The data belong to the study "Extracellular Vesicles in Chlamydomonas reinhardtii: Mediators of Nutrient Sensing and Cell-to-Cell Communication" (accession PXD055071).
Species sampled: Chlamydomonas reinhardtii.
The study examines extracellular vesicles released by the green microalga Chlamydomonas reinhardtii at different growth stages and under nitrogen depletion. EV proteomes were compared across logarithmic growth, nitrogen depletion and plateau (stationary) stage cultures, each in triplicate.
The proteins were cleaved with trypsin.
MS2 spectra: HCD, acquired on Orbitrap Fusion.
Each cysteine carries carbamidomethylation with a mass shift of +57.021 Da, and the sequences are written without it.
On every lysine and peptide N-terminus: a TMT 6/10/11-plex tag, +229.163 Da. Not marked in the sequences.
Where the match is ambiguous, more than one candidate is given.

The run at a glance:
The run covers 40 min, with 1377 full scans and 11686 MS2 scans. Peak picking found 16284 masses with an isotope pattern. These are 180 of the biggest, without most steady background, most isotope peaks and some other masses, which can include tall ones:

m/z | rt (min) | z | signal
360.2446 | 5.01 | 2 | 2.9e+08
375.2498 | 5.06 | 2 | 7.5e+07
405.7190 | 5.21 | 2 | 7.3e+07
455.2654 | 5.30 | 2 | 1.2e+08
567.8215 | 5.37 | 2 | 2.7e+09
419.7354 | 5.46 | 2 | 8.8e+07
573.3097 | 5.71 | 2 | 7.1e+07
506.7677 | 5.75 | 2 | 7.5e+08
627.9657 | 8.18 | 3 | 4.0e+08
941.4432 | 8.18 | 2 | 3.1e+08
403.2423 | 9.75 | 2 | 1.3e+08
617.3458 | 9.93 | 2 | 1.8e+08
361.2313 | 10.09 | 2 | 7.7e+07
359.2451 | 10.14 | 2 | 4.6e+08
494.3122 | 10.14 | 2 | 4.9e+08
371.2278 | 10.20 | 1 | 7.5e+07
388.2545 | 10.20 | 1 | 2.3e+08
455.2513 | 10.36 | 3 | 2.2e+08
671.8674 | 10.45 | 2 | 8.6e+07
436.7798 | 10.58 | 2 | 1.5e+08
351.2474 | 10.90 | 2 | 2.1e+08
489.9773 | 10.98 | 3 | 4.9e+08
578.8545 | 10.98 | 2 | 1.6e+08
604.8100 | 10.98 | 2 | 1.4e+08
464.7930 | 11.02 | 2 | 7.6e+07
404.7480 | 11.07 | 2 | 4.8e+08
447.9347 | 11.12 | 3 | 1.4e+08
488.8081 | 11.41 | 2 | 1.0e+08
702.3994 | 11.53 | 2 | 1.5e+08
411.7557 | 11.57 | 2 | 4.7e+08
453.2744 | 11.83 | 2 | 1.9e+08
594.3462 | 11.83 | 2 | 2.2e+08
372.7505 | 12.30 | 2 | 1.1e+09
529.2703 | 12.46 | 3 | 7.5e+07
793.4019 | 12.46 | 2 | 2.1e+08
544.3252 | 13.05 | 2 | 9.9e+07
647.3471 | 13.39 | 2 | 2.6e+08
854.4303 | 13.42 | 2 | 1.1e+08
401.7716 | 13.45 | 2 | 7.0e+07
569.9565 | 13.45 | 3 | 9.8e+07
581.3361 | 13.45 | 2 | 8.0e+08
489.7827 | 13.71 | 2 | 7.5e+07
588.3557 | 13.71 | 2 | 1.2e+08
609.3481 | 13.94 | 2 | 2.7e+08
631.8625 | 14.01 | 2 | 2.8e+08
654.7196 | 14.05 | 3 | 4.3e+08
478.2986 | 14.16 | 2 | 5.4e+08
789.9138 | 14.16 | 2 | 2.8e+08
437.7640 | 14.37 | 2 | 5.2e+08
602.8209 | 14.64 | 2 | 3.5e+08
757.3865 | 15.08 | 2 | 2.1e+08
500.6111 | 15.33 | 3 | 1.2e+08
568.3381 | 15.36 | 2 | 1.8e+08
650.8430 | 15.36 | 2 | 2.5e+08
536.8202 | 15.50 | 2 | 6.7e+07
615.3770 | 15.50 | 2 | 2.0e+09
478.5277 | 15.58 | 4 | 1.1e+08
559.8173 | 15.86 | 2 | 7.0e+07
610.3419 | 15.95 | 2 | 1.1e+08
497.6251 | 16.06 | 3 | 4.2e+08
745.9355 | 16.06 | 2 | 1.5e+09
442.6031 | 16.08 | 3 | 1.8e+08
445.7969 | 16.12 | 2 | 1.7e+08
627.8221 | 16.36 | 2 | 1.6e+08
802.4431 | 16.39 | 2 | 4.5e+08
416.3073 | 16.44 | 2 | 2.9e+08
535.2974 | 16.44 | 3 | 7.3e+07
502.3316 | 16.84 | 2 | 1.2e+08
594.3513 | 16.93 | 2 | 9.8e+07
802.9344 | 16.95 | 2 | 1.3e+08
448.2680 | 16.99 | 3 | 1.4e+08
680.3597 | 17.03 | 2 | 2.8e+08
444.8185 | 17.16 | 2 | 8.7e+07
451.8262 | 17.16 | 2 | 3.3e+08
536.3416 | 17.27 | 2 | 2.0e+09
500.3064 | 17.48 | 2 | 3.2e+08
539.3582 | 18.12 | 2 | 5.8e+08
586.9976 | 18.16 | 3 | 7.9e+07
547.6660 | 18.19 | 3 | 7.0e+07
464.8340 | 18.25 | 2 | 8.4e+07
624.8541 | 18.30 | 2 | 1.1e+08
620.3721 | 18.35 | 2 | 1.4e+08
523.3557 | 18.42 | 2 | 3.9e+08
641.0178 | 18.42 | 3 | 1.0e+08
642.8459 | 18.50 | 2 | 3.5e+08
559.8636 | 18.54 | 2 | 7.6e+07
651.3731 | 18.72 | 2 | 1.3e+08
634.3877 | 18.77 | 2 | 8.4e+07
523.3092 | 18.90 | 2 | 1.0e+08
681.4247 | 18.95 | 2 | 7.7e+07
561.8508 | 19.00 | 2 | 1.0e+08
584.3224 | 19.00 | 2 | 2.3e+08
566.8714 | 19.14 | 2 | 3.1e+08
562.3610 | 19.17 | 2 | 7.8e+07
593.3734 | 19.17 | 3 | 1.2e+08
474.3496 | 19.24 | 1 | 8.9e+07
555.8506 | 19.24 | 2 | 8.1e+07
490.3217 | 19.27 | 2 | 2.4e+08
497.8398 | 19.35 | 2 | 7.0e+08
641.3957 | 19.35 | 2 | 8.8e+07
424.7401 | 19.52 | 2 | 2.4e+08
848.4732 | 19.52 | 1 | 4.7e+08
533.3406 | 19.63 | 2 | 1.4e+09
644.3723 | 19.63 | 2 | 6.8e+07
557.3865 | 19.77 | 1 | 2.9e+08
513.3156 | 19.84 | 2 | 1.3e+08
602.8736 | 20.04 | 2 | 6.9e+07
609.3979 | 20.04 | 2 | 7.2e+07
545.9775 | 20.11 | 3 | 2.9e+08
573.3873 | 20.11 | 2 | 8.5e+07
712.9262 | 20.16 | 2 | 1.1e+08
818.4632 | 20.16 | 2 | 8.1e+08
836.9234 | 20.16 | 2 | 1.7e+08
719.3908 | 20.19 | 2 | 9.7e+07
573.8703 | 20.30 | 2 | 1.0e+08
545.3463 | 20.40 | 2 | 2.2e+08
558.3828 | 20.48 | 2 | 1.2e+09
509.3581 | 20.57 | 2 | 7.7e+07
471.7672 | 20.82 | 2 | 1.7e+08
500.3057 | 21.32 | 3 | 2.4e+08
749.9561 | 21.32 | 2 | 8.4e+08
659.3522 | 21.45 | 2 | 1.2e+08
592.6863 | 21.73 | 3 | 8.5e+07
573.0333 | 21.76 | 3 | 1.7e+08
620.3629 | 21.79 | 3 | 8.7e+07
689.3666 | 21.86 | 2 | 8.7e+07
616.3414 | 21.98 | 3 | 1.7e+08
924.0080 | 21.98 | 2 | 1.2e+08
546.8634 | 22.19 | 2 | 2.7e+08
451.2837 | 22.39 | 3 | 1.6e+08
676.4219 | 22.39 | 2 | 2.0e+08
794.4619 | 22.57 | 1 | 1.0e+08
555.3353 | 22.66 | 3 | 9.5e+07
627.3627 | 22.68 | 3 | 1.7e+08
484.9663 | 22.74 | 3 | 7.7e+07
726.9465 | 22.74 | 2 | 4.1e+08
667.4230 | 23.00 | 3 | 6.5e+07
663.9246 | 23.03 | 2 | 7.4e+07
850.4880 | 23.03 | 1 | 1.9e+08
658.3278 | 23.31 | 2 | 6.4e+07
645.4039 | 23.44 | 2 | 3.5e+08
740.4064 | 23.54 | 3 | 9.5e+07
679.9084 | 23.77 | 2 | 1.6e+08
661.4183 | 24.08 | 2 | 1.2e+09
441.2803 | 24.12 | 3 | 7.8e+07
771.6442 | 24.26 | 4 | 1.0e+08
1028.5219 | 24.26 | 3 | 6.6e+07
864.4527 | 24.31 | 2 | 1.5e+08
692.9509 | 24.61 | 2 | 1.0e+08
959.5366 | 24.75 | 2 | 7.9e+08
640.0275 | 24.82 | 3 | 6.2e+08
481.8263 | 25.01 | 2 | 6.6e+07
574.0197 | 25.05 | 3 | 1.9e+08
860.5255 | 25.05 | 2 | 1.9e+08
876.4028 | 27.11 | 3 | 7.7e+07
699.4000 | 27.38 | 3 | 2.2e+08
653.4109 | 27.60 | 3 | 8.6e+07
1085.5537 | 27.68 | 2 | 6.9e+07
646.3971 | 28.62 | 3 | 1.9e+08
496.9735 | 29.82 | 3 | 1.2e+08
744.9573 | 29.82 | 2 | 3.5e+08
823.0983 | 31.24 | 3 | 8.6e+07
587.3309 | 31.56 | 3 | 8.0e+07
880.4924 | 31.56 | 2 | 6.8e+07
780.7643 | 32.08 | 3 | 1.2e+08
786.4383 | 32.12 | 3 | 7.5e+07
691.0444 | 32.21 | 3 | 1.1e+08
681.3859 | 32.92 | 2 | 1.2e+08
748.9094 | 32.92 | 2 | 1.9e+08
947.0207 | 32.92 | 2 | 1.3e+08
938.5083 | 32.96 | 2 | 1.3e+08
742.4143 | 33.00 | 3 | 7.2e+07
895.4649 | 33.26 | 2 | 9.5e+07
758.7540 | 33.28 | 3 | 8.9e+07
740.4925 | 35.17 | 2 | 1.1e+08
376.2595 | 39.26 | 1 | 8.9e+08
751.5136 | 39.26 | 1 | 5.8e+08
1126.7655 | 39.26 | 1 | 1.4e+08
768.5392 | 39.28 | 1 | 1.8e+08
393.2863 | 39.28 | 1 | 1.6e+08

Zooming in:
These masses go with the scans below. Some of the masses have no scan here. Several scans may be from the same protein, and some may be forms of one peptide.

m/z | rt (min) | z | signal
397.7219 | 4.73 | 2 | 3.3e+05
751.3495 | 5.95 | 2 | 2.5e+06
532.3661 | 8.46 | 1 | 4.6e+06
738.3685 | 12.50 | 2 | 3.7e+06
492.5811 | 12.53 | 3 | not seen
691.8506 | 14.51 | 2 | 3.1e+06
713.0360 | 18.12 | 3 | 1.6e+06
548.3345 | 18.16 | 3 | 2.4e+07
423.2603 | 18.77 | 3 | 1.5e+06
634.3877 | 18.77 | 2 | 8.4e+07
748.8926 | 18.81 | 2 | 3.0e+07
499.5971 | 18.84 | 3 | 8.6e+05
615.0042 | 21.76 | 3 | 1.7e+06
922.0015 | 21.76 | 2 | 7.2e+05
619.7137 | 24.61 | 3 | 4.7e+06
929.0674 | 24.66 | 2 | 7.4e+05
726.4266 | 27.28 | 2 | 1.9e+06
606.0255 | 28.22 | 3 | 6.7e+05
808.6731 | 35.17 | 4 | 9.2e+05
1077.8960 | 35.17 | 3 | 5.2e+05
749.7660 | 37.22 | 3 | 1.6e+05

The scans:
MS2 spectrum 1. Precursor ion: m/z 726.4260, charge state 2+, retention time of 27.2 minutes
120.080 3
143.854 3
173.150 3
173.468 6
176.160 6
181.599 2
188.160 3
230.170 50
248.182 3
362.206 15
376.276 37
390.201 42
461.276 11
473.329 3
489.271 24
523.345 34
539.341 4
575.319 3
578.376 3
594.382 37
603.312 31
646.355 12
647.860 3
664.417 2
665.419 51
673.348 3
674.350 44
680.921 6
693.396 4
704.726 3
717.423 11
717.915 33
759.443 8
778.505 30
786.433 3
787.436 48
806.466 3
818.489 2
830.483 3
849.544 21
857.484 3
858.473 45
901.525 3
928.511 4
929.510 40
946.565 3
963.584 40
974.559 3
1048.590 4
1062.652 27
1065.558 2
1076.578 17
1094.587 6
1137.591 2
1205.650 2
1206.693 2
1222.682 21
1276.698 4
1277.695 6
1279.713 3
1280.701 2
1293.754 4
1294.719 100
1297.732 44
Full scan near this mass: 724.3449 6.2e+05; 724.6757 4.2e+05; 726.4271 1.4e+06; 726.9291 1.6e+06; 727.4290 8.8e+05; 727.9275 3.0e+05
Best candidate: CVNALAAFK, near certain
Annotated peaks:
120.080 3 F immonium
143.854 3 ?
173.150 3 ?
173.468 6 ?
176.160 6 ?
181.599 2 ?
188.160 3 ?
230.170 50 intact tag
248.182 3 ?
362.206 15 a1
376.276 37 y1
390.201 42 b1
461.276 11 a2
473.329 3 ?
489.271 24 b2
523.345 34 y2
539.341 4 ?
575.319 3 a3
578.376 3 ?
594.382 37 y3
603.312 31 b3
646.355 12 a4
647.860 3 ?
664.417 2 ?
665.419 51 y4
673.348 3 ?
674.350 44 b4
680.921 6 ?
693.396 4 ?
704.726 3 ?
717.423 11 p-H2O++
717.915 33 p-NH3++
759.443 8 a5
778.505 30 y5
786.433 3 ?
787.436 48 b5
806.466 3 ?
818.489 2 ?
830.483 3 ?
849.544 21 y6
857.484 3 ?
858.473 45 b6
901.525 3 ?
928.511 4 ?
929.510 40 b7
946.565 3 y7-NH3
963.584 40 y7
974.559 3 ?
1048.590 4 a8
1062.652 27 y8
1065.558 2 ?
1076.578 17 b8
1094.587 6 ?
1137.591 2 ?
1205.650 2 ?
1206.693 2 ?
1222.682 21 ?
1276.698 4 ?
1277.695 6 ?
1279.713 3 ?
1280.701 2 ?
1293.754 4 ?
1294.719 100 ?
1297.732 44 ?

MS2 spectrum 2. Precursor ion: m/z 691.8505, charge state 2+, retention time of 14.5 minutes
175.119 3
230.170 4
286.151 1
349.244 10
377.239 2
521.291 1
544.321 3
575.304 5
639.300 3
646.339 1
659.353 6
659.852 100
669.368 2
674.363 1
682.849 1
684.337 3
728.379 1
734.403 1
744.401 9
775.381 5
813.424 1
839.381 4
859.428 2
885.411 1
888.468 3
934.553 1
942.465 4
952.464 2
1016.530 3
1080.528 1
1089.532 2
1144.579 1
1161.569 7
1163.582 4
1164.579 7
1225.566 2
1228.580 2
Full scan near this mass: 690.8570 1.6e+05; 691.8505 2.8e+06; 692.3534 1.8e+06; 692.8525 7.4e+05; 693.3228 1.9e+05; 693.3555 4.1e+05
Best candidate: FM(ox)DAELQQR, near certain
Annotated peaks:
175.119 3 y1
230.170 4 intact tag
286.151 1 y2-NH3
349.244 10 a1
377.239 2 b1
521.291 1 ?
544.321 3 y4
575.304 5 b3-CH4SO
639.300 3 b3
646.339 1 b4-CH4SO
659.353 6 ?
659.852 100 p-CH4SO++
669.368 2 ?
674.363 1 ?
682.849 1 p-H2O++
684.337 3 ?
728.379 1 ?
734.403 1 ?
744.401 9 y6
775.381 5 b5-CH4SO
813.424 1 ?
839.381 4 b5
859.428 2 y7
885.411 1 ?
888.468 3 b6-CH4SO
934.553 1 ?
942.465 4 y8-CH4SO
952.464 2 b6
1016.530 3 b7-CH4SO
1080.528 1 b7
1089.532 2 ?
1144.579 1 b8-CH4SO
1161.569 7 ?
1163.582 4 ?
1164.579 7 ?
1225.566 2 ?
1228.580 2 ?

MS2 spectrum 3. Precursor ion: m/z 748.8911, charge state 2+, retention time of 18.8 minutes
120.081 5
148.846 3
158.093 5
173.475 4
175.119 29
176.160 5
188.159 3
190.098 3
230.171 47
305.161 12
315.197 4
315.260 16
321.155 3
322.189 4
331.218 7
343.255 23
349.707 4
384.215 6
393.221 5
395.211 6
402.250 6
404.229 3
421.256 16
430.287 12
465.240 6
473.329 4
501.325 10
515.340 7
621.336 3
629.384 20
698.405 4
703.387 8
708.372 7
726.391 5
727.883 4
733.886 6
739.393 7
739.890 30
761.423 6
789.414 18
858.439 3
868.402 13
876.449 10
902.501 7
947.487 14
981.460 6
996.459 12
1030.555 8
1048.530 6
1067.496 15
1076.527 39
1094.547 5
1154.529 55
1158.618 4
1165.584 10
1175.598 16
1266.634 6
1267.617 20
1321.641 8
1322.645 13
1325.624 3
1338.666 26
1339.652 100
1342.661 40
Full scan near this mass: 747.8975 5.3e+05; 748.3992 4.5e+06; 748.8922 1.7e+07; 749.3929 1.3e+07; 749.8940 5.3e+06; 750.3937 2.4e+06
Best candidate: LSAQCSAEVFR, near certain
Annotated peaks:
120.081 5 F immonium
148.846 3 ?
158.093 5 y1-NH3
173.475 4 ?
175.119 29 y1
176.160 5 ?
188.159 3 ?
190.098 3 ?
230.171 47 intact tag
305.161 12 y2-NH3
315.197 4 ?
315.260 16 a1
321.155 3 ?
322.189 4 y2
331.218 7 ?
343.255 23 b1
349.707 4 ?
384.215 6 ?
393.221 5 ?
395.211 6 ?
402.250 6 ?
404.229 3 y3-NH3
421.256 16 y3
430.287 12 b2
465.240 6 ?
473.329 4 a3
501.325 10 b3
515.340 7 ?
621.336 3 y5
629.384 20 b4
698.405 4 ?
703.387 8 ?
708.372 7 y6
726.391 5 ?
727.883 4 ?
733.886 6 ?
739.393 7 ?
739.890 30 p-H2O++
761.423 6 a5
789.414 18 b5
858.439 3 b6-H2O
868.402 13 y7
876.449 10 b6
902.501 7 ?
947.487 14 b7
981.460 6 ?
996.459 12 y8
1030.555 8 ?
1048.530 6 a8
1067.496 15 y9
1076.527 39 b8
1094.547 5 ?
1154.529 55 y10
1158.618 4 ?
1165.584 10 ?
1175.598 16 b9
1266.634 6 ?
1267.617 20 ?
1321.641 8 ?
1322.645 13 ?
1325.624 3 ?
1338.666 26 ?
1339.652 100 ?
1342.661 40 ?

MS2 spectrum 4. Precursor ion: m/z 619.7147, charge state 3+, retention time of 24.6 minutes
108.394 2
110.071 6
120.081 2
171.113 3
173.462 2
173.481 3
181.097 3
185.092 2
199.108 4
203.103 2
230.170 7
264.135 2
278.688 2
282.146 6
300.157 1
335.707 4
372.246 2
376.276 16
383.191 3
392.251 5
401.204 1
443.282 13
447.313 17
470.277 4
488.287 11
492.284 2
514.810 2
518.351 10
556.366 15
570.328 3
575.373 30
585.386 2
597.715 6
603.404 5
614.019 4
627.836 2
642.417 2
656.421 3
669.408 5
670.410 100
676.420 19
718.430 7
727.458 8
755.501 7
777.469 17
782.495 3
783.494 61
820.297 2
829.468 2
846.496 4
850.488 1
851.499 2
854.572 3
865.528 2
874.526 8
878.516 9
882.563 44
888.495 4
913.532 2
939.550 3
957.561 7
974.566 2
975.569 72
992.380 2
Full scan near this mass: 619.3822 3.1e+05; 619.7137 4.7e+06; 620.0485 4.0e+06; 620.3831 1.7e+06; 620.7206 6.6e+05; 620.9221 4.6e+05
Best candidate: AAALNIVPTTTGAAK, near certain
Annotated peaks:
108.394 2 ?
110.071 6 ?
120.081 2 ?
171.113 3 int(PT-CO)
173.462 2 ?
173.481 3 ?
181.097 3 int(PT-H2O)
185.092 2 int(TT-H2O)
199.108 4 int(PT)
203.103 2 int(TT)
230.170 7 intact tag
264.135 2 ?
278.688 2 ?
282.146 6 int(PTT-H2O)
300.157 1 int(PTT)
335.707 4 ?
372.246 2 b2
376.276 16 y1
383.191 3 ?
392.251 5 ?
401.204 1 int(PTTT)
443.282 13 b3
447.313 17 y2
470.277 4 ?
488.287 11 y8++
492.284 2 ?
514.810 2 ?
518.351 10 y3
556.366 15 b4
570.328 3 ?
575.373 30 y4
585.386 2 ?
597.715 6 ?
603.404 5 ?
614.019 4 ?
627.836 2 ?
642.417 2 a5
656.421 3 ?
669.408 5 ?
670.410 100 b5
676.420 19 y5
718.430 7 ?
727.458 8 ?
755.501 7 a6
777.469 17 y6
782.495 3 ?
783.494 61 b6
820.297 2 ?
829.468 2 ?
846.496 4 ?
850.488 1 ?
851.499 2 ?
854.572 3 a7
865.528 2 b7-NH3
874.526 8 ?
878.516 9 y7
882.563 44 b7
888.495 4 ?
913.532 2 ?
939.550 3 ?
957.561 7 y8-H2O
974.566 2 ?
975.569 72 y8
992.380 2 ?

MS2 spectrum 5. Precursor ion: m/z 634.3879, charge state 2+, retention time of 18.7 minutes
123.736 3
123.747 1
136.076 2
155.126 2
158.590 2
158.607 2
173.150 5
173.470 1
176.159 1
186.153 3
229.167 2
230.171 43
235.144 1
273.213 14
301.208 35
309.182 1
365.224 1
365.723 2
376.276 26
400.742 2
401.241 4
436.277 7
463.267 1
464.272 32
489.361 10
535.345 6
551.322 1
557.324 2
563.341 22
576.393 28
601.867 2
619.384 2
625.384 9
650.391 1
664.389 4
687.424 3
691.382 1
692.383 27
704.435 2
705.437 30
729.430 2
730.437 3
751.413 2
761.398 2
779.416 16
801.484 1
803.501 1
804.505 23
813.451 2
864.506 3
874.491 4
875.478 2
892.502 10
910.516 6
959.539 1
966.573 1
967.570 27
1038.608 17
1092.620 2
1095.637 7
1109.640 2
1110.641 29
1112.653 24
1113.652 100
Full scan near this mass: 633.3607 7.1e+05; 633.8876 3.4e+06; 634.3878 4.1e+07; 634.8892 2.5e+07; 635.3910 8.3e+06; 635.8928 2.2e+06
Best candidate: AYVESLK, near certain
Annotated peaks:
123.736 3 ?
123.747 1 ?
136.076 2 Y immonium
155.126 2 ?
158.590 2 ?
158.607 2 ?
173.150 5 ?
173.470 1 ?
176.159 1 ?
186.153 3 ?
229.167 2 ?
230.171 43 intact tag
235.144 1 ?
273.213 14 a1
301.208 35 b1
309.182 1 ?
365.224 1 ?
365.723 2 ?
376.276 26 y1
400.742 2 ?
401.241 4 ?
436.277 7 a2
463.267 1 ?
464.272 32 b2
489.361 10 y2
535.345 6 a3
551.322 1 ?
557.324 2 ?
563.341 22 b3
576.393 28 y3
601.867 2 ?
619.384 2 ?
625.384 9 p-H2O++
650.391 1 ?
664.389 4 a4
687.424 3 y4-H2O
691.382 1 ?
692.383 27 b4
704.435 2 ?
705.437 30 y4
729.430 2 ?
730.437 3 ?
751.413 2 ?
761.398 2 ?
779.416 16 b5
801.484 1 ?
803.501 1 ?
804.505 23 y5
813.451 2 ?
864.506 3 a6
874.491 4 b6-H2O
875.478 2 ?
892.502 10 b6
910.516 6 ?
959.539 1 ?
966.573 1 ?
967.570 27 y6
1038.608 17 ?
1092.620 2 ?
1095.637 7 ?
1109.640 2 ?
1110.641 29 ?
1112.653 24 ?
1113.652 100 ?

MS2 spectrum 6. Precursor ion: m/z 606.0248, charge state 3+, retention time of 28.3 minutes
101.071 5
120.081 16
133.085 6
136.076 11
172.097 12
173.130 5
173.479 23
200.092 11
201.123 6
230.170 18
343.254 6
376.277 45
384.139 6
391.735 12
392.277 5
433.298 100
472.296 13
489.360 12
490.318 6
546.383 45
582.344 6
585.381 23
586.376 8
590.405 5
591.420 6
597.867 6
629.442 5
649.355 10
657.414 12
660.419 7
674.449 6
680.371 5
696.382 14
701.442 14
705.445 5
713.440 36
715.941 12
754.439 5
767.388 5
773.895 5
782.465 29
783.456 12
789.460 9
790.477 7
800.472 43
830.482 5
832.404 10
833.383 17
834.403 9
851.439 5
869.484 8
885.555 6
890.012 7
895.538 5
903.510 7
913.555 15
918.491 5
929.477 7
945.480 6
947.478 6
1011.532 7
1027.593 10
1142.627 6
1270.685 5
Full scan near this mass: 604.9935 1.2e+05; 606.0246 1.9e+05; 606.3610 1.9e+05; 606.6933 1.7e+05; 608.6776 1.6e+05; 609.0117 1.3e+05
Best candidate: LELQSLNDQLGK, near certain
Annotated peaks:
101.071 5 Q immonium
120.081 16 ?
133.085 6 ?
136.076 11 ?
172.097 12 ?
173.130 5 int(SL-CO)
173.479 23 ?
200.092 11 ?
201.123 6 int(SL)
230.170 18 intact tag
343.254 6 b1
376.277 45 y1
384.139 6 ?
391.735 12 ?
392.277 5 ?
433.298 100 y2
472.296 13 b2
489.360 12 ?
490.318 6 ?
546.383 45 y3
582.344 6 ?
585.381 23 b3
586.376 8 ?
590.405 5 ?
591.420 6 ?
597.867 6 ?
629.442 5 ?
649.355 10 ?
657.414 12 y4-NH3
660.419 7 ?
674.449 6 ?
680.371 5 ?
696.382 14 ?
701.442 14 ?
705.445 5 ?
713.440 36 b4
715.941 12 ?
754.439 5 ?
767.388 5 ?
773.895 5 ?
782.465 29 b5-H2O
783.456 12 ?
789.460 9 y5
790.477 7 ?
800.472 43 b5
830.482 5 ?
832.404 10 ?
833.383 17 ?
834.403 9 ?
851.439 5 ?
869.484 8 ?
885.555 6 a6
890.012 7 ?
895.538 5 b6-H2O
903.510 7 y6
913.555 15 b6
918.491 5 ?
929.477 7 ?
945.480 6 ?
947.478 6 ?
1011.532 7 ?
1027.593 10 b7
1142.627 6 b8
1270.685 5 b9

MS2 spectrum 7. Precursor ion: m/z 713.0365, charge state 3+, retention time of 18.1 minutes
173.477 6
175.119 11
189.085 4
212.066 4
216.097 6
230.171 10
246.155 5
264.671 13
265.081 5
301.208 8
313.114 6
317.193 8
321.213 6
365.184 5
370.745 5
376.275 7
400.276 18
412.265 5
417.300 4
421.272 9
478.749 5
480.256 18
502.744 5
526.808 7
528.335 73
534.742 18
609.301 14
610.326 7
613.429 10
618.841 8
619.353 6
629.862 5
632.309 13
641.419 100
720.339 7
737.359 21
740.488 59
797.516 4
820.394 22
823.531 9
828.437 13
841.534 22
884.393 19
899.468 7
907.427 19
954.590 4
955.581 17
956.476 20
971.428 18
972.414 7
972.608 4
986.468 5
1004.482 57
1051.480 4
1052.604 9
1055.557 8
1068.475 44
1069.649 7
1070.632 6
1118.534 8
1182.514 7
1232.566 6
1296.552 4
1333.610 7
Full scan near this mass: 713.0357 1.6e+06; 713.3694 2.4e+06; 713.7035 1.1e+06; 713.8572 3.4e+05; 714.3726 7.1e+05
Best candidate: AVQLVTNNPSM(ox)QEYAAR, near certain
Annotated peaks:
173.477 6 ?
175.119 11 y1
189.085 4 ?
212.066 4 ?
216.097 6 int(TN)
230.171 10 intact tag
246.155 5 y2
264.671 13 ?
265.081 5 ?
301.208 8 b1
313.114 6 ?
317.193 8 y3
321.213 6 ?
365.184 5 ?
370.745 5 ?
376.275 7 ?
400.276 18 b2
412.265 5 ?
417.300 4 ?
421.272 9 ?
478.749 5 ?
480.256 18 y4
502.744 5 y9-CH4SO++
526.808 7 ?
528.335 73 b3
534.742 18 y9++
609.301 14 y5
610.326 7 ?
613.429 10 ?
618.841 8 ?
619.353 6 ?
629.862 5 ?
632.309 13 ?
641.419 100 b4
720.339 7 y6-NH3
737.359 21 y6
740.488 59 b5
797.516 4 ?
820.394 22 y7-CH4SO
823.531 9 b6-H2O
828.437 13 ?
841.534 22 b6
884.393 19 y7
899.468 7 ?
907.427 19 y8-CH4SO
954.590 4 ?
955.581 17 b7
956.476 20 ?
971.428 18 y8
972.414 7 ?
972.608 4 ?
986.468 5 ?
1004.482 57 y9-CH4SO
1051.480 4 ?
1052.604 9 b8-NH3
1055.557 8 ?
1068.475 44 y9
1069.649 7 ?
1070.632 6 ?
1118.534 8 ?
1182.514 7 y10
1232.566 6 y11-CH4SO
1296.552 4 ?
1333.610 7 y12-CH4SO

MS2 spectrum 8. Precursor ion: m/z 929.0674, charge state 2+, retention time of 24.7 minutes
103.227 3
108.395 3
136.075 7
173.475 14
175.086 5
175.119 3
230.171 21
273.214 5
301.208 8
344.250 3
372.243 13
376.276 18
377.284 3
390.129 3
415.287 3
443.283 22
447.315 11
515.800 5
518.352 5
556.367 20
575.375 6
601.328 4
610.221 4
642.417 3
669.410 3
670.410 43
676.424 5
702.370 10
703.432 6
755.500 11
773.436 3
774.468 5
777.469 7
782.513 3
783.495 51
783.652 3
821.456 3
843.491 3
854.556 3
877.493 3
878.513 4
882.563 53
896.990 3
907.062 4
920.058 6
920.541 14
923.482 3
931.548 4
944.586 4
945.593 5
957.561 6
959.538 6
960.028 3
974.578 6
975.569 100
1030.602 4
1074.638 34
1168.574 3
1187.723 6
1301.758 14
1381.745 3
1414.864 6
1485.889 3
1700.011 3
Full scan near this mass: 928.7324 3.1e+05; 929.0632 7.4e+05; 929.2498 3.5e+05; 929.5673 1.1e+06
The same neutral mass as scan 4, in a different charge state and at about the same time. Recurring here: that scan's y1, y2, y3, y4, y5, y6, y7 and y8.
Best candidate: AAALNIVPTTTGAAK, near certain
Annotated peaks:
103.227 3 ?
108.395 3 ?
136.075 7 ?
173.475 14 ?
175.086 5 ?
175.119 3 ?
230.171 21 intact tag
273.214 5 a1
301.208 8 b1
344.250 3 a2
372.243 13 b2
376.276 18 y1
377.284 3 ?
390.129 3 ?
415.287 3 a3
443.283 22 b3
447.315 11 y2
515.800 5 ?
518.352 5 y3
556.367 20 b4
575.375 6 y4
601.328 4 ?
610.221 4 ?
642.417 3 a5
669.410 3 ?
670.410 43 b5
676.424 5 y5
702.370 10 ?
703.432 6 ?
755.500 11 a6
773.436 3 ?
774.468 5 ?
777.469 7 y6
782.513 3 ?
783.495 51 b6
783.652 3 ?
821.456 3 ?
843.491 3 ?
854.556 3 ?
877.493 3 ?
878.513 4 y7
882.563 53 b7
896.990 3 ?
907.062 4 ?
920.058 6 p-H2O++
920.541 14 ?
923.482 3 ?
931.548 4 ?
944.586 4 ?
945.593 5 ?
957.561 6 y8-H2O
959.538 6 ?
960.028 3 ?
974.578 6 ?
975.569 100 y8
1030.602 4 ?
1074.638 34 y9
1168.574 3 ?
1187.723 6 y10
1301.758 14 y11
1381.745 3 ?
1414.864 6 ?
1485.889 3 y13
1700.011 3 ?

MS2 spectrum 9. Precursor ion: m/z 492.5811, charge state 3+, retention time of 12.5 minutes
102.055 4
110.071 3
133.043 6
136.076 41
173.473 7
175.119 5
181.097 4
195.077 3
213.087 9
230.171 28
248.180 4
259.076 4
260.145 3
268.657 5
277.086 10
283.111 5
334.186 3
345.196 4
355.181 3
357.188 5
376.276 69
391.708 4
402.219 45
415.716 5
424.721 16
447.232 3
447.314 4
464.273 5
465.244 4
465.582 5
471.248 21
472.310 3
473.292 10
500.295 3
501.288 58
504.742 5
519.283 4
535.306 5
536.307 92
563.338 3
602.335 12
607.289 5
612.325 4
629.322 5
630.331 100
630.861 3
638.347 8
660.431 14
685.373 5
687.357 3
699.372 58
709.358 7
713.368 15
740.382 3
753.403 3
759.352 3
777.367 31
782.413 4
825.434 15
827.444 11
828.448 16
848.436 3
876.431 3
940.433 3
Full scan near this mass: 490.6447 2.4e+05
Best candidate: GDVEM(ox)YCK, near certain
Annotated peaks:
102.055 4 E immonium
110.071 3 ?
133.043 6 C(cam) immonium
136.076 41 Y immonium
173.473 7 ?
175.119 5 ?
181.097 4 ?
195.077 3 ?
213.087 9 ?
230.171 28 intact tag
248.180 4 ?
259.076 4 int(EM(ox)-H2O)
260.145 3 y2-NH3++
268.657 5 y2++
277.086 10 int(EM(ox))
283.111 5 ?
334.186 3 ?
345.196 4 ?
355.181 3 ?
357.188 5 ?
376.276 69 y1
391.708 4 ?
402.219 45 b2
415.716 5 ?
424.721 16 ?
447.232 3 ?
447.314 4 ?
464.273 5 ?
465.244 4 ?
465.582 5 ?
471.248 21 p-CH4SO+++
472.310 3 ?
473.292 10 a3
500.295 3 ?
501.288 58 b3
504.742 5 ?
519.283 4 y2-NH3
535.306 5 ?
536.307 92 y2
563.338 3 ?
602.335 12 a4
607.289 5 ?
612.325 4 b4-H2O
629.322 5 ?
630.331 100 b4
630.861 3 ?
638.347 8 ?
660.431 14 ?
685.373 5 ?
687.357 3 ?
699.372 58 y3
709.358 7 ?
713.368 15 b5-CH4SO
740.382 3 ?
753.403 3 ?
759.352 3 b5-H2O
777.367 31 b5
782.413 4 y4-CH4SO
825.434 15 ?
827.444 11 ?
828.448 16 ?
848.436 3 ?
876.431 3 b6-CH4SO
940.433 3 b6

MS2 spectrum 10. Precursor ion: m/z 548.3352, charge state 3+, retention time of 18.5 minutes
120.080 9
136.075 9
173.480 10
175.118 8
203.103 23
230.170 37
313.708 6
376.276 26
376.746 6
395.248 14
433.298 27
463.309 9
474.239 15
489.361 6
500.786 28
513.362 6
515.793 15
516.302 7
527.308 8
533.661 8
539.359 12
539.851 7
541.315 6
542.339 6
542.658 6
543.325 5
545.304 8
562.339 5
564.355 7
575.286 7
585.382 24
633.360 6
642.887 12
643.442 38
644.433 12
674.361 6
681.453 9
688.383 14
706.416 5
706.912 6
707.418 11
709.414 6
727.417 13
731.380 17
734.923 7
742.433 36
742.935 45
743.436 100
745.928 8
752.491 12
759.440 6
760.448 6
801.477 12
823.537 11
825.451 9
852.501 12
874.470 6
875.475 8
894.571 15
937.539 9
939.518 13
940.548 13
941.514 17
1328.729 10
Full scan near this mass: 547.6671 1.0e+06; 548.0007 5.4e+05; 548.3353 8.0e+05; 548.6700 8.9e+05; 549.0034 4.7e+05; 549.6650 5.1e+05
Best candidate: EDTVGLRPLGK, near certain
Annotated peaks:
120.080 9 ?
136.075 9 ?
173.480 10 ?
175.118 8 ?
203.103 23 ?
230.170 37 intact tag
313.708 6 y4-NH3++
376.276 26 y1
376.746 6 ?
395.248 14 ?
433.298 27 y2
463.309 9 ?
474.239 15 b2
489.361 6 ?
500.786 28 b7++
513.362 6 ?
515.793 15 ?
516.302 7 ?
527.308 8 ?
533.661 8 ?
539.359 12 ?
539.851 7 ?
541.315 6 ?
542.339 6 p-H2O+++
542.658 6 p-NH3+++
543.325 5 ?
545.304 8 ?
562.339 5 ?
564.355 7 ?
575.286 7 b3
585.382 24 y9++
633.360 6 ?
642.887 12 y10++
643.442 38 y4
644.433 12 ?
674.361 6 b4
681.453 9 ?
688.383 14 ?
706.416 5 ?
706.912 6 ?
707.418 11 ?
709.414 6 ?
727.417 13 ?
731.380 17 b5
734.923 7 ?
742.433 36 ?
742.935 45 ?
743.436 100 ?
745.928 8 ?
752.491 12 ?
759.440 6 ?
760.448 6 ?
801.477 12 ?
823.537 11 ?
825.451 9 ?
852.501 12 ?
874.470 6 ?
875.475 8 ?
894.571 15 ?
937.539 9 ?
939.518 13 ?
940.548 13 ?
941.514 17 ?
1328.729 10 ?

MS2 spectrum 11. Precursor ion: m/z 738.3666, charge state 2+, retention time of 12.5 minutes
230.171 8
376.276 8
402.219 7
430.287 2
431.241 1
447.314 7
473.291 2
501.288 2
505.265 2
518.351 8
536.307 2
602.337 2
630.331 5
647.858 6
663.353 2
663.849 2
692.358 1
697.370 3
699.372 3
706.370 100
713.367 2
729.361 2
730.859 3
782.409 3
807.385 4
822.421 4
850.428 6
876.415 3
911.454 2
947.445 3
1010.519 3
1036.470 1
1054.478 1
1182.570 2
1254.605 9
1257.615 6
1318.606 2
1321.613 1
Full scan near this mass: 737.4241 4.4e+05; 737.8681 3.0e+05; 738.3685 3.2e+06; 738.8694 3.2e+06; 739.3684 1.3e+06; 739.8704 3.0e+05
Same neutral mass as scan 9, in a different charge state and at about the same time. Shared peaks include that scan's b2, b3, b4, y1, y2 and y3.
Best candidate: GDVEM(ox)YCK, very likely
Annotated peaks:
230.171 8 intact tag
376.276 8 y1
402.219 7 b2
430.287 2 ?
431.241 1 ?
447.314 7 ?
473.291 2 a3
501.288 2 b3
505.265 2 ?
518.351 8 ?
536.307 2 y2
602.337 2 a4
630.331 5 b4
647.858 6 ?
663.353 2 ?
663.849 2 ?
692.358 1 ?
697.370 3 ?
699.372 3 y3
706.370 100 p-CH4SO++
713.367 2 b5-CH4SO
729.361 2 p-H2O++
730.859 3 ?
782.409 3 y4-CH4SO
807.385 4 ?
822.421 4 ?
850.428 6 ?
876.415 3 ?
911.454 2 y5-CH4SO
947.445 3 ?
1010.519 3 y6-CH4SO
1036.470 1 ?
1054.478 1 ?
1182.570 2 ?
1254.605 9 ?
1257.615 6 ?
1318.606 2 ?
1321.613 1 ?

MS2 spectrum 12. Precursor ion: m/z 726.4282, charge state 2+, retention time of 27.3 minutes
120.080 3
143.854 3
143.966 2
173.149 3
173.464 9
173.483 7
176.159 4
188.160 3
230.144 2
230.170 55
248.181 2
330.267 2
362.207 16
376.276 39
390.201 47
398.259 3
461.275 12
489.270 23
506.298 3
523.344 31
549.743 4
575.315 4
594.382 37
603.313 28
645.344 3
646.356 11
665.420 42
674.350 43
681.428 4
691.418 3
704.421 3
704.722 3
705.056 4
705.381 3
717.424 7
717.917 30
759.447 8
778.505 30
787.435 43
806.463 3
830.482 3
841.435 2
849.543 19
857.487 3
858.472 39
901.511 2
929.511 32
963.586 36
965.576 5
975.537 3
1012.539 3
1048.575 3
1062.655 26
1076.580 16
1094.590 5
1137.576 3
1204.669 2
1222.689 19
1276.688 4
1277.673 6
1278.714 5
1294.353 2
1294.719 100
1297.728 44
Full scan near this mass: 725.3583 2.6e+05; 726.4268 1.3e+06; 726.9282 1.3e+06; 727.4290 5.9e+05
The same precursor as scan 1 and at about the same time. The peaks in common include scan 1's y1, y2, y3, y4, y5, y6, y7 and y8.
Best candidate: CVNALAAFK, near certain
Annotated peaks:
120.080 3 F immonium
143.854 3 ?
143.966 2 ?
173.149 3 ?
173.464 9 ?
173.483 7 ?
176.159 4 ?
188.160 3 ?
230.144 2 ?
230.170 55 intact tag
248.181 2 ?
330.267 2 ?
362.207 16 a1
376.276 39 y1
390.201 47 b1
398.259 3 ?
461.275 12 a2
489.270 23 b2
506.298 3 ?
523.344 31 y2
549.743 4 ?
575.315 4 a3
594.382 37 y3
603.313 28 b3
645.344 3 ?
646.356 11 a4
665.420 42 y4
674.350 43 b4
681.428 4 ?
691.418 3 ?
704.421 3 ?
704.722 3 ?
705.056 4 ?
705.381 3 ?
717.424 7 p-H2O++
717.917 30 p-NH3++
759.447 8 ?
778.505 30 y5
787.435 43 b5
806.463 3 ?
830.482 3 a6
841.435 2 ?
849.543 19 y6
857.487 3 ?
858.472 39 b6
901.511 2 a7
929.511 32 b7
963.586 36 y7
965.576 5 ?
975.537 3 ?
1012.539 3 ?
1048.575 3 ?
1062.655 26 y8
1076.580 16 b8
1094.590 5 ?
1137.576 3 ?
1204.669 2 ?
1222.689 19 ?
1276.688 4 ?
1277.673 6 ?
1278.714 5 ?
1294.353 2 ?
1294.719 100 ?
1297.728 44 ?

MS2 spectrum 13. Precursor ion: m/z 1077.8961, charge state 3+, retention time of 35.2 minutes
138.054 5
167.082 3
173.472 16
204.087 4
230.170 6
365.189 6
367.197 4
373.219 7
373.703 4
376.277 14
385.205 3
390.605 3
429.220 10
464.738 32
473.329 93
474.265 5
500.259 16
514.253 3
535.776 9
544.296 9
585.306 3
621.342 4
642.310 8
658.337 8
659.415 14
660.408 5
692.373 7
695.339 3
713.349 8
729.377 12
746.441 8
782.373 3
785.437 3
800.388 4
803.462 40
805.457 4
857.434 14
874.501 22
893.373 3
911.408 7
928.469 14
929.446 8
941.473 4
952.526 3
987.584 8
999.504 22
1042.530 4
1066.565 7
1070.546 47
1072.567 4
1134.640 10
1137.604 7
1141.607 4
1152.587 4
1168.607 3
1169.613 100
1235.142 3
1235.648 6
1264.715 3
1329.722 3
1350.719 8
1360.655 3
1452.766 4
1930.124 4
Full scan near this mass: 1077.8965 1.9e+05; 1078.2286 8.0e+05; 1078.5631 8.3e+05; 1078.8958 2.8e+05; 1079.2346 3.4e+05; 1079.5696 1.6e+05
Best candidate: AAGDNAQAAAVPSVTEQASEFLAGSWPK, near certain
Annotated peaks:
138.054 5 ?
167.082 3 ?
173.472 16 ?
204.087 4 ?
230.170 6 intact tag
365.189 6 ?
367.197 4 ?
373.219 7 ?
373.703 4 ?
376.277 14 y1
385.205 3 ?
390.605 3 ?
429.220 10 ?
464.738 32 ?
473.329 93 y2
474.265 5 ?
500.259 16 ?
514.253 3 int(PSVTE)
535.776 9 ?
544.296 9 b4
585.306 3 ?
621.342 4 ?
642.310 8 int(PSVTEQ)
658.337 8 b5
659.415 14 y3
660.408 5 ?
692.373 7 ?
695.339 3 ?
713.349 8 ?
729.377 12 b6
746.441 8 y4
782.373 3 ?
785.437 3 ?
800.388 4 ?
803.462 40 y5
805.457 4 ?
857.434 14 b7
874.501 22 y6
893.373 3 ?
911.408 7 ?
928.469 14 b8
929.446 8 ?
941.473 4 ?
952.526 3 ?
987.584 8 y7
999.504 22 b9
1042.530 4 ?
1066.565 7 ?
1070.546 47 b10
1072.567 4 y18-H2O++
1134.640 10 ?
1137.604 7 ?
1141.607 4 ?
1152.587 4 ?
1168.607 3 ?
1169.613 100 b11
1235.142 3 ?
1235.648 6 ?
1264.715 3 ?
1329.722 3 ?
1350.719 8 y10
1360.655 3 ?
1452.766 4 b14
1930.124 4 ?

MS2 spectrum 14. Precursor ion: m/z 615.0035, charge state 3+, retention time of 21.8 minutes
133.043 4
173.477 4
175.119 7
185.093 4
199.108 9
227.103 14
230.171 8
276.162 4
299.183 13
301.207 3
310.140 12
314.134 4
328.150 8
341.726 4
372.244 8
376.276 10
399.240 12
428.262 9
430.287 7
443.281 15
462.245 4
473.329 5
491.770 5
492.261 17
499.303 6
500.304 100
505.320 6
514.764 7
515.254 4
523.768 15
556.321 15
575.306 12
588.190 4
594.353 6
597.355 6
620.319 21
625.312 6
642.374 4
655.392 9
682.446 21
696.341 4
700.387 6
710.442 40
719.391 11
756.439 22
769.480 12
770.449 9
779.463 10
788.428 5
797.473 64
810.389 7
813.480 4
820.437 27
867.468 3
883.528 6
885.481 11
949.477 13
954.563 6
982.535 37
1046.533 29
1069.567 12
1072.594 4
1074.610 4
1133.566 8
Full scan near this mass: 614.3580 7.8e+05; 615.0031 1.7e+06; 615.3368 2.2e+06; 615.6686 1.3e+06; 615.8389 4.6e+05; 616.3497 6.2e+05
Best candidate: AAAGPISPETVQGLM(ox)R, near certain
Annotated peaks:
133.043 4 ?
173.477 4 ?
175.119 7 y1
185.093 4 int(SP)
199.108 9 int(PE-CO)
227.103 14 int(PE)
230.171 8 intact tag
276.162 4 ?
299.183 13 ?
301.207 3 b1
310.140 12 int(PET-H2O)
314.134 4 int(SPE)
328.150 8 int(PET)
341.726 4 ?
372.244 8 b2
376.276 10 ?
399.240 12 ?
428.262 9 y4-CH4SO
430.287 7 ?
443.281 15 b3
462.245 4 ?
473.329 5 ?
491.770 5 y9-CH4SO++
492.261 17 y4
499.303 6 ?
500.304 100 b4
505.320 6 ?
514.764 7 y9-H2O++
515.254 4 y9-NH3++
523.768 15 y9++
556.321 15 y5-CH4SO
575.306 12 ?
588.190 4 ?
594.353 6 ?
597.355 6 b5
620.319 21 y5
625.312 6 ?
642.374 4 ?
655.392 9 y6-CH4SO
682.446 21 a6
696.341 4 ?
700.387 6 ?
710.442 40 b6
719.391 11 y6
756.439 22 y7-CH4SO
769.480 12 a7
770.449 9 ?
779.463 10 b7-H2O
788.428 5 ?
797.473 64 b7
810.389 7 ?
813.480 4 ?
820.437 27 y7
867.468 3 ?
883.528 6 ?
885.481 11 y8-CH4SO
949.477 13 y8
954.563 6 ?
982.535 37 y9-CH4SO
1046.533 29 y9
1069.567 12 y10-CH4SO
1072.594 4 ?
1074.610 4 ?
1133.566 8 y10

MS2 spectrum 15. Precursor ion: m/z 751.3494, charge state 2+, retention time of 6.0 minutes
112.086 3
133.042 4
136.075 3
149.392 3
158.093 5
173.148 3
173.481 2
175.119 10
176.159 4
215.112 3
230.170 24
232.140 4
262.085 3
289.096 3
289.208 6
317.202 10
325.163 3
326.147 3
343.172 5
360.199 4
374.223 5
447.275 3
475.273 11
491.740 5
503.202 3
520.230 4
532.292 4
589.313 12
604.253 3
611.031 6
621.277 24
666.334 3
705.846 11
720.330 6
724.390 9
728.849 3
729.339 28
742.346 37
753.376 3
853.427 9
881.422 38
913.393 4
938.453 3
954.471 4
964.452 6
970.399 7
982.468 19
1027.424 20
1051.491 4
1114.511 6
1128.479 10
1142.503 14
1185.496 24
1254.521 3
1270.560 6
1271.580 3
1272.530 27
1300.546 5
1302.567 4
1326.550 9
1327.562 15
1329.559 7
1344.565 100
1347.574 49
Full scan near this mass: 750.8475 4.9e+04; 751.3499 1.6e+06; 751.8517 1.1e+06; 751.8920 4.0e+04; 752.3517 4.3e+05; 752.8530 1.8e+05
Best candidate: SGTGGYETCQGR, near certain
Annotated peaks:
112.086 3 R-NH3 immonium
133.042 4 C(cam) immonium
136.075 3 Y immonium
149.392 3 ?
158.093 5 y1-NH3
173.148 3 ?
173.481 2 ?
175.119 10 y1
176.159 4 ?
215.112 3 y2-NH3
230.170 24 intact tag
232.140 4 y2
262.085 3 int(TC)
289.096 3 int(CQ)
289.208 6 a1
317.202 10 b1
325.163 3 ?
326.147 3 ?
343.172 5 y3-NH3
360.199 4 y3
374.223 5 b2
447.275 3 a3
475.273 11 b3
491.740 5 ?
503.202 3 y4-NH3
520.230 4 y4
532.292 4 b4
589.313 12 b5
604.253 3 y5-NH3
611.031 6 ?
621.277 24 y5
666.334 3 ?
705.846 11 ?
720.330 6 ?
724.390 9 ?
728.849 3 ?
729.339 28 ?
742.346 37 p-H2O++
753.376 3 ?
853.427 9 a7
881.422 38 b7
913.393 4 y7
938.453 3 ?
954.471 4 a8
964.452 6 b8-H2O
970.399 7 y8
982.468 19 b8
1027.424 20 y9
1051.491 4 ?
1114.511 6 ?
1128.479 10 y10
1142.503 14 b9
1185.496 24 y11
1254.521 3 ?
1270.560 6 b10
1271.580 3 ?
1272.530 27 ?
1300.546 5 ?
1302.567 4 ?
1326.550 9 ?
1327.562 15 b11
1329.559 7 ?
1344.565 100 ?
1347.574 49 ?

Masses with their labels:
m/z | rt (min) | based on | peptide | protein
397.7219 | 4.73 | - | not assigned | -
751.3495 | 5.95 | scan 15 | SGTGGYETCQGR | Clathrin adaptor alpha/beta/gamma-adaptin appendage Ig-like subdomain domain-containing protein (A0A2K3D282)
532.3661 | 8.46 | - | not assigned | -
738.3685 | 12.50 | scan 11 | GDVEM(ox)YCK | Golgi apparatus protein 1 (A8JFZ2)
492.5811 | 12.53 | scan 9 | GDVEM(ox)YCK | Golgi apparatus protein 1 (A8JFZ2)
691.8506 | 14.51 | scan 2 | FM(ox)DAELQQR | Clathrin adaptor alpha/beta/gamma-adaptin appendage Ig-like subdomain domain-containing protein (A0A2K3D282)
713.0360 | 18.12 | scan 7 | AVQLVTNNPSM(ox)QEYAAR | Clathrin adaptor alpha/beta/gamma-adaptin appendage Ig-like subdomain domain-containing protein (A0A2K3D282)
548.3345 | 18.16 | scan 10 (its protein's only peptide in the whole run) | EDTVGLRPLGK | PhoD-like phosphatase metallophosphatase domain-containing protein (A0A2K3DJ27) (rests on one peptide)
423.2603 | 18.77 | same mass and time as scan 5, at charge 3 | AYVESLK | Flagellar associated protein (A0A2K3D6N5)
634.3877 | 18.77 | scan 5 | AYVESLK | Flagellar associated protein (A0A2K3D6N5)
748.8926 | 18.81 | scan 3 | LSAQCSAEVFR | Golgi apparatus protein 1 (A8JFZ2)
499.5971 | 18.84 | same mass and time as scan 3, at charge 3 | LSAQCSAEVFR | Golgi apparatus protein 1 (A8JFZ2)
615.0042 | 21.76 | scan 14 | AAAGPISPETVQGLM(ox)R | Clathrin adaptor alpha/beta/gamma-adaptin appendage Ig-like subdomain domain-containing protein (A0A2K3D282)
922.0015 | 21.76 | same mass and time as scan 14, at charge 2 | AAAGPISPETVQGLM(ox)R | Clathrin adaptor alpha/beta/gamma-adaptin appendage Ig-like subdomain domain-containing protein (A0A2K3D282)
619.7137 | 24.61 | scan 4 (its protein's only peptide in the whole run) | AAALNIVPTTTGAAK | GAPA (rests on one peptide)
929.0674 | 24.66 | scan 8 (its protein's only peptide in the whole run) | AAALNIVPTTTGAAK | GAPA (rests on one peptide)
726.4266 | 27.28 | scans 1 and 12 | CVNALAAFK | Golgi apparatus protein 1 (A8JFZ2)
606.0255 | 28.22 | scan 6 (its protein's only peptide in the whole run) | LELQSLNDQLGK | DHC1 (rests on one peptide)
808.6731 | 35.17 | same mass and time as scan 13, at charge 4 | AAGDNAQAAAVPSVTEQASEFLAGSWPK | Flagellar associated protein (A0A2K3D6N5)
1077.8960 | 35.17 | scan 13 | AAGDNAQAAAVPSVTEQASEFLAGSWPK | Flagellar associated protein (A0A2K3D6N5)
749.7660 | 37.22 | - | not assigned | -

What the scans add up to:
- Scans 1, 3, 9, 11 and 12: 3 peptides of Golgi apparatus protein 1 (CHLRE_01g005050v5, A8JFZ2). These scans cover residues 103-111, 159-169 and 555-562 of its 870 residues.
- Scans 2, 7, 14 and 15: 4 peptides of Clathrin adaptor alpha/beta/gamma-adaptin appendage Ig-like subdomain domain-containing protein (CHLRE_12g488850v5, A0A2K3D282). These scans cover residues 219-230, 483-499, 588-596 and 1067-1082 of its 1162 residues.
- Scans 5 and 13: 2 peptides of Flagellar associated protein (CHLRE_12g544450v5, A0A2K3D6N5). These scans cover residues 132-159 and 343-349 of its 784 residues.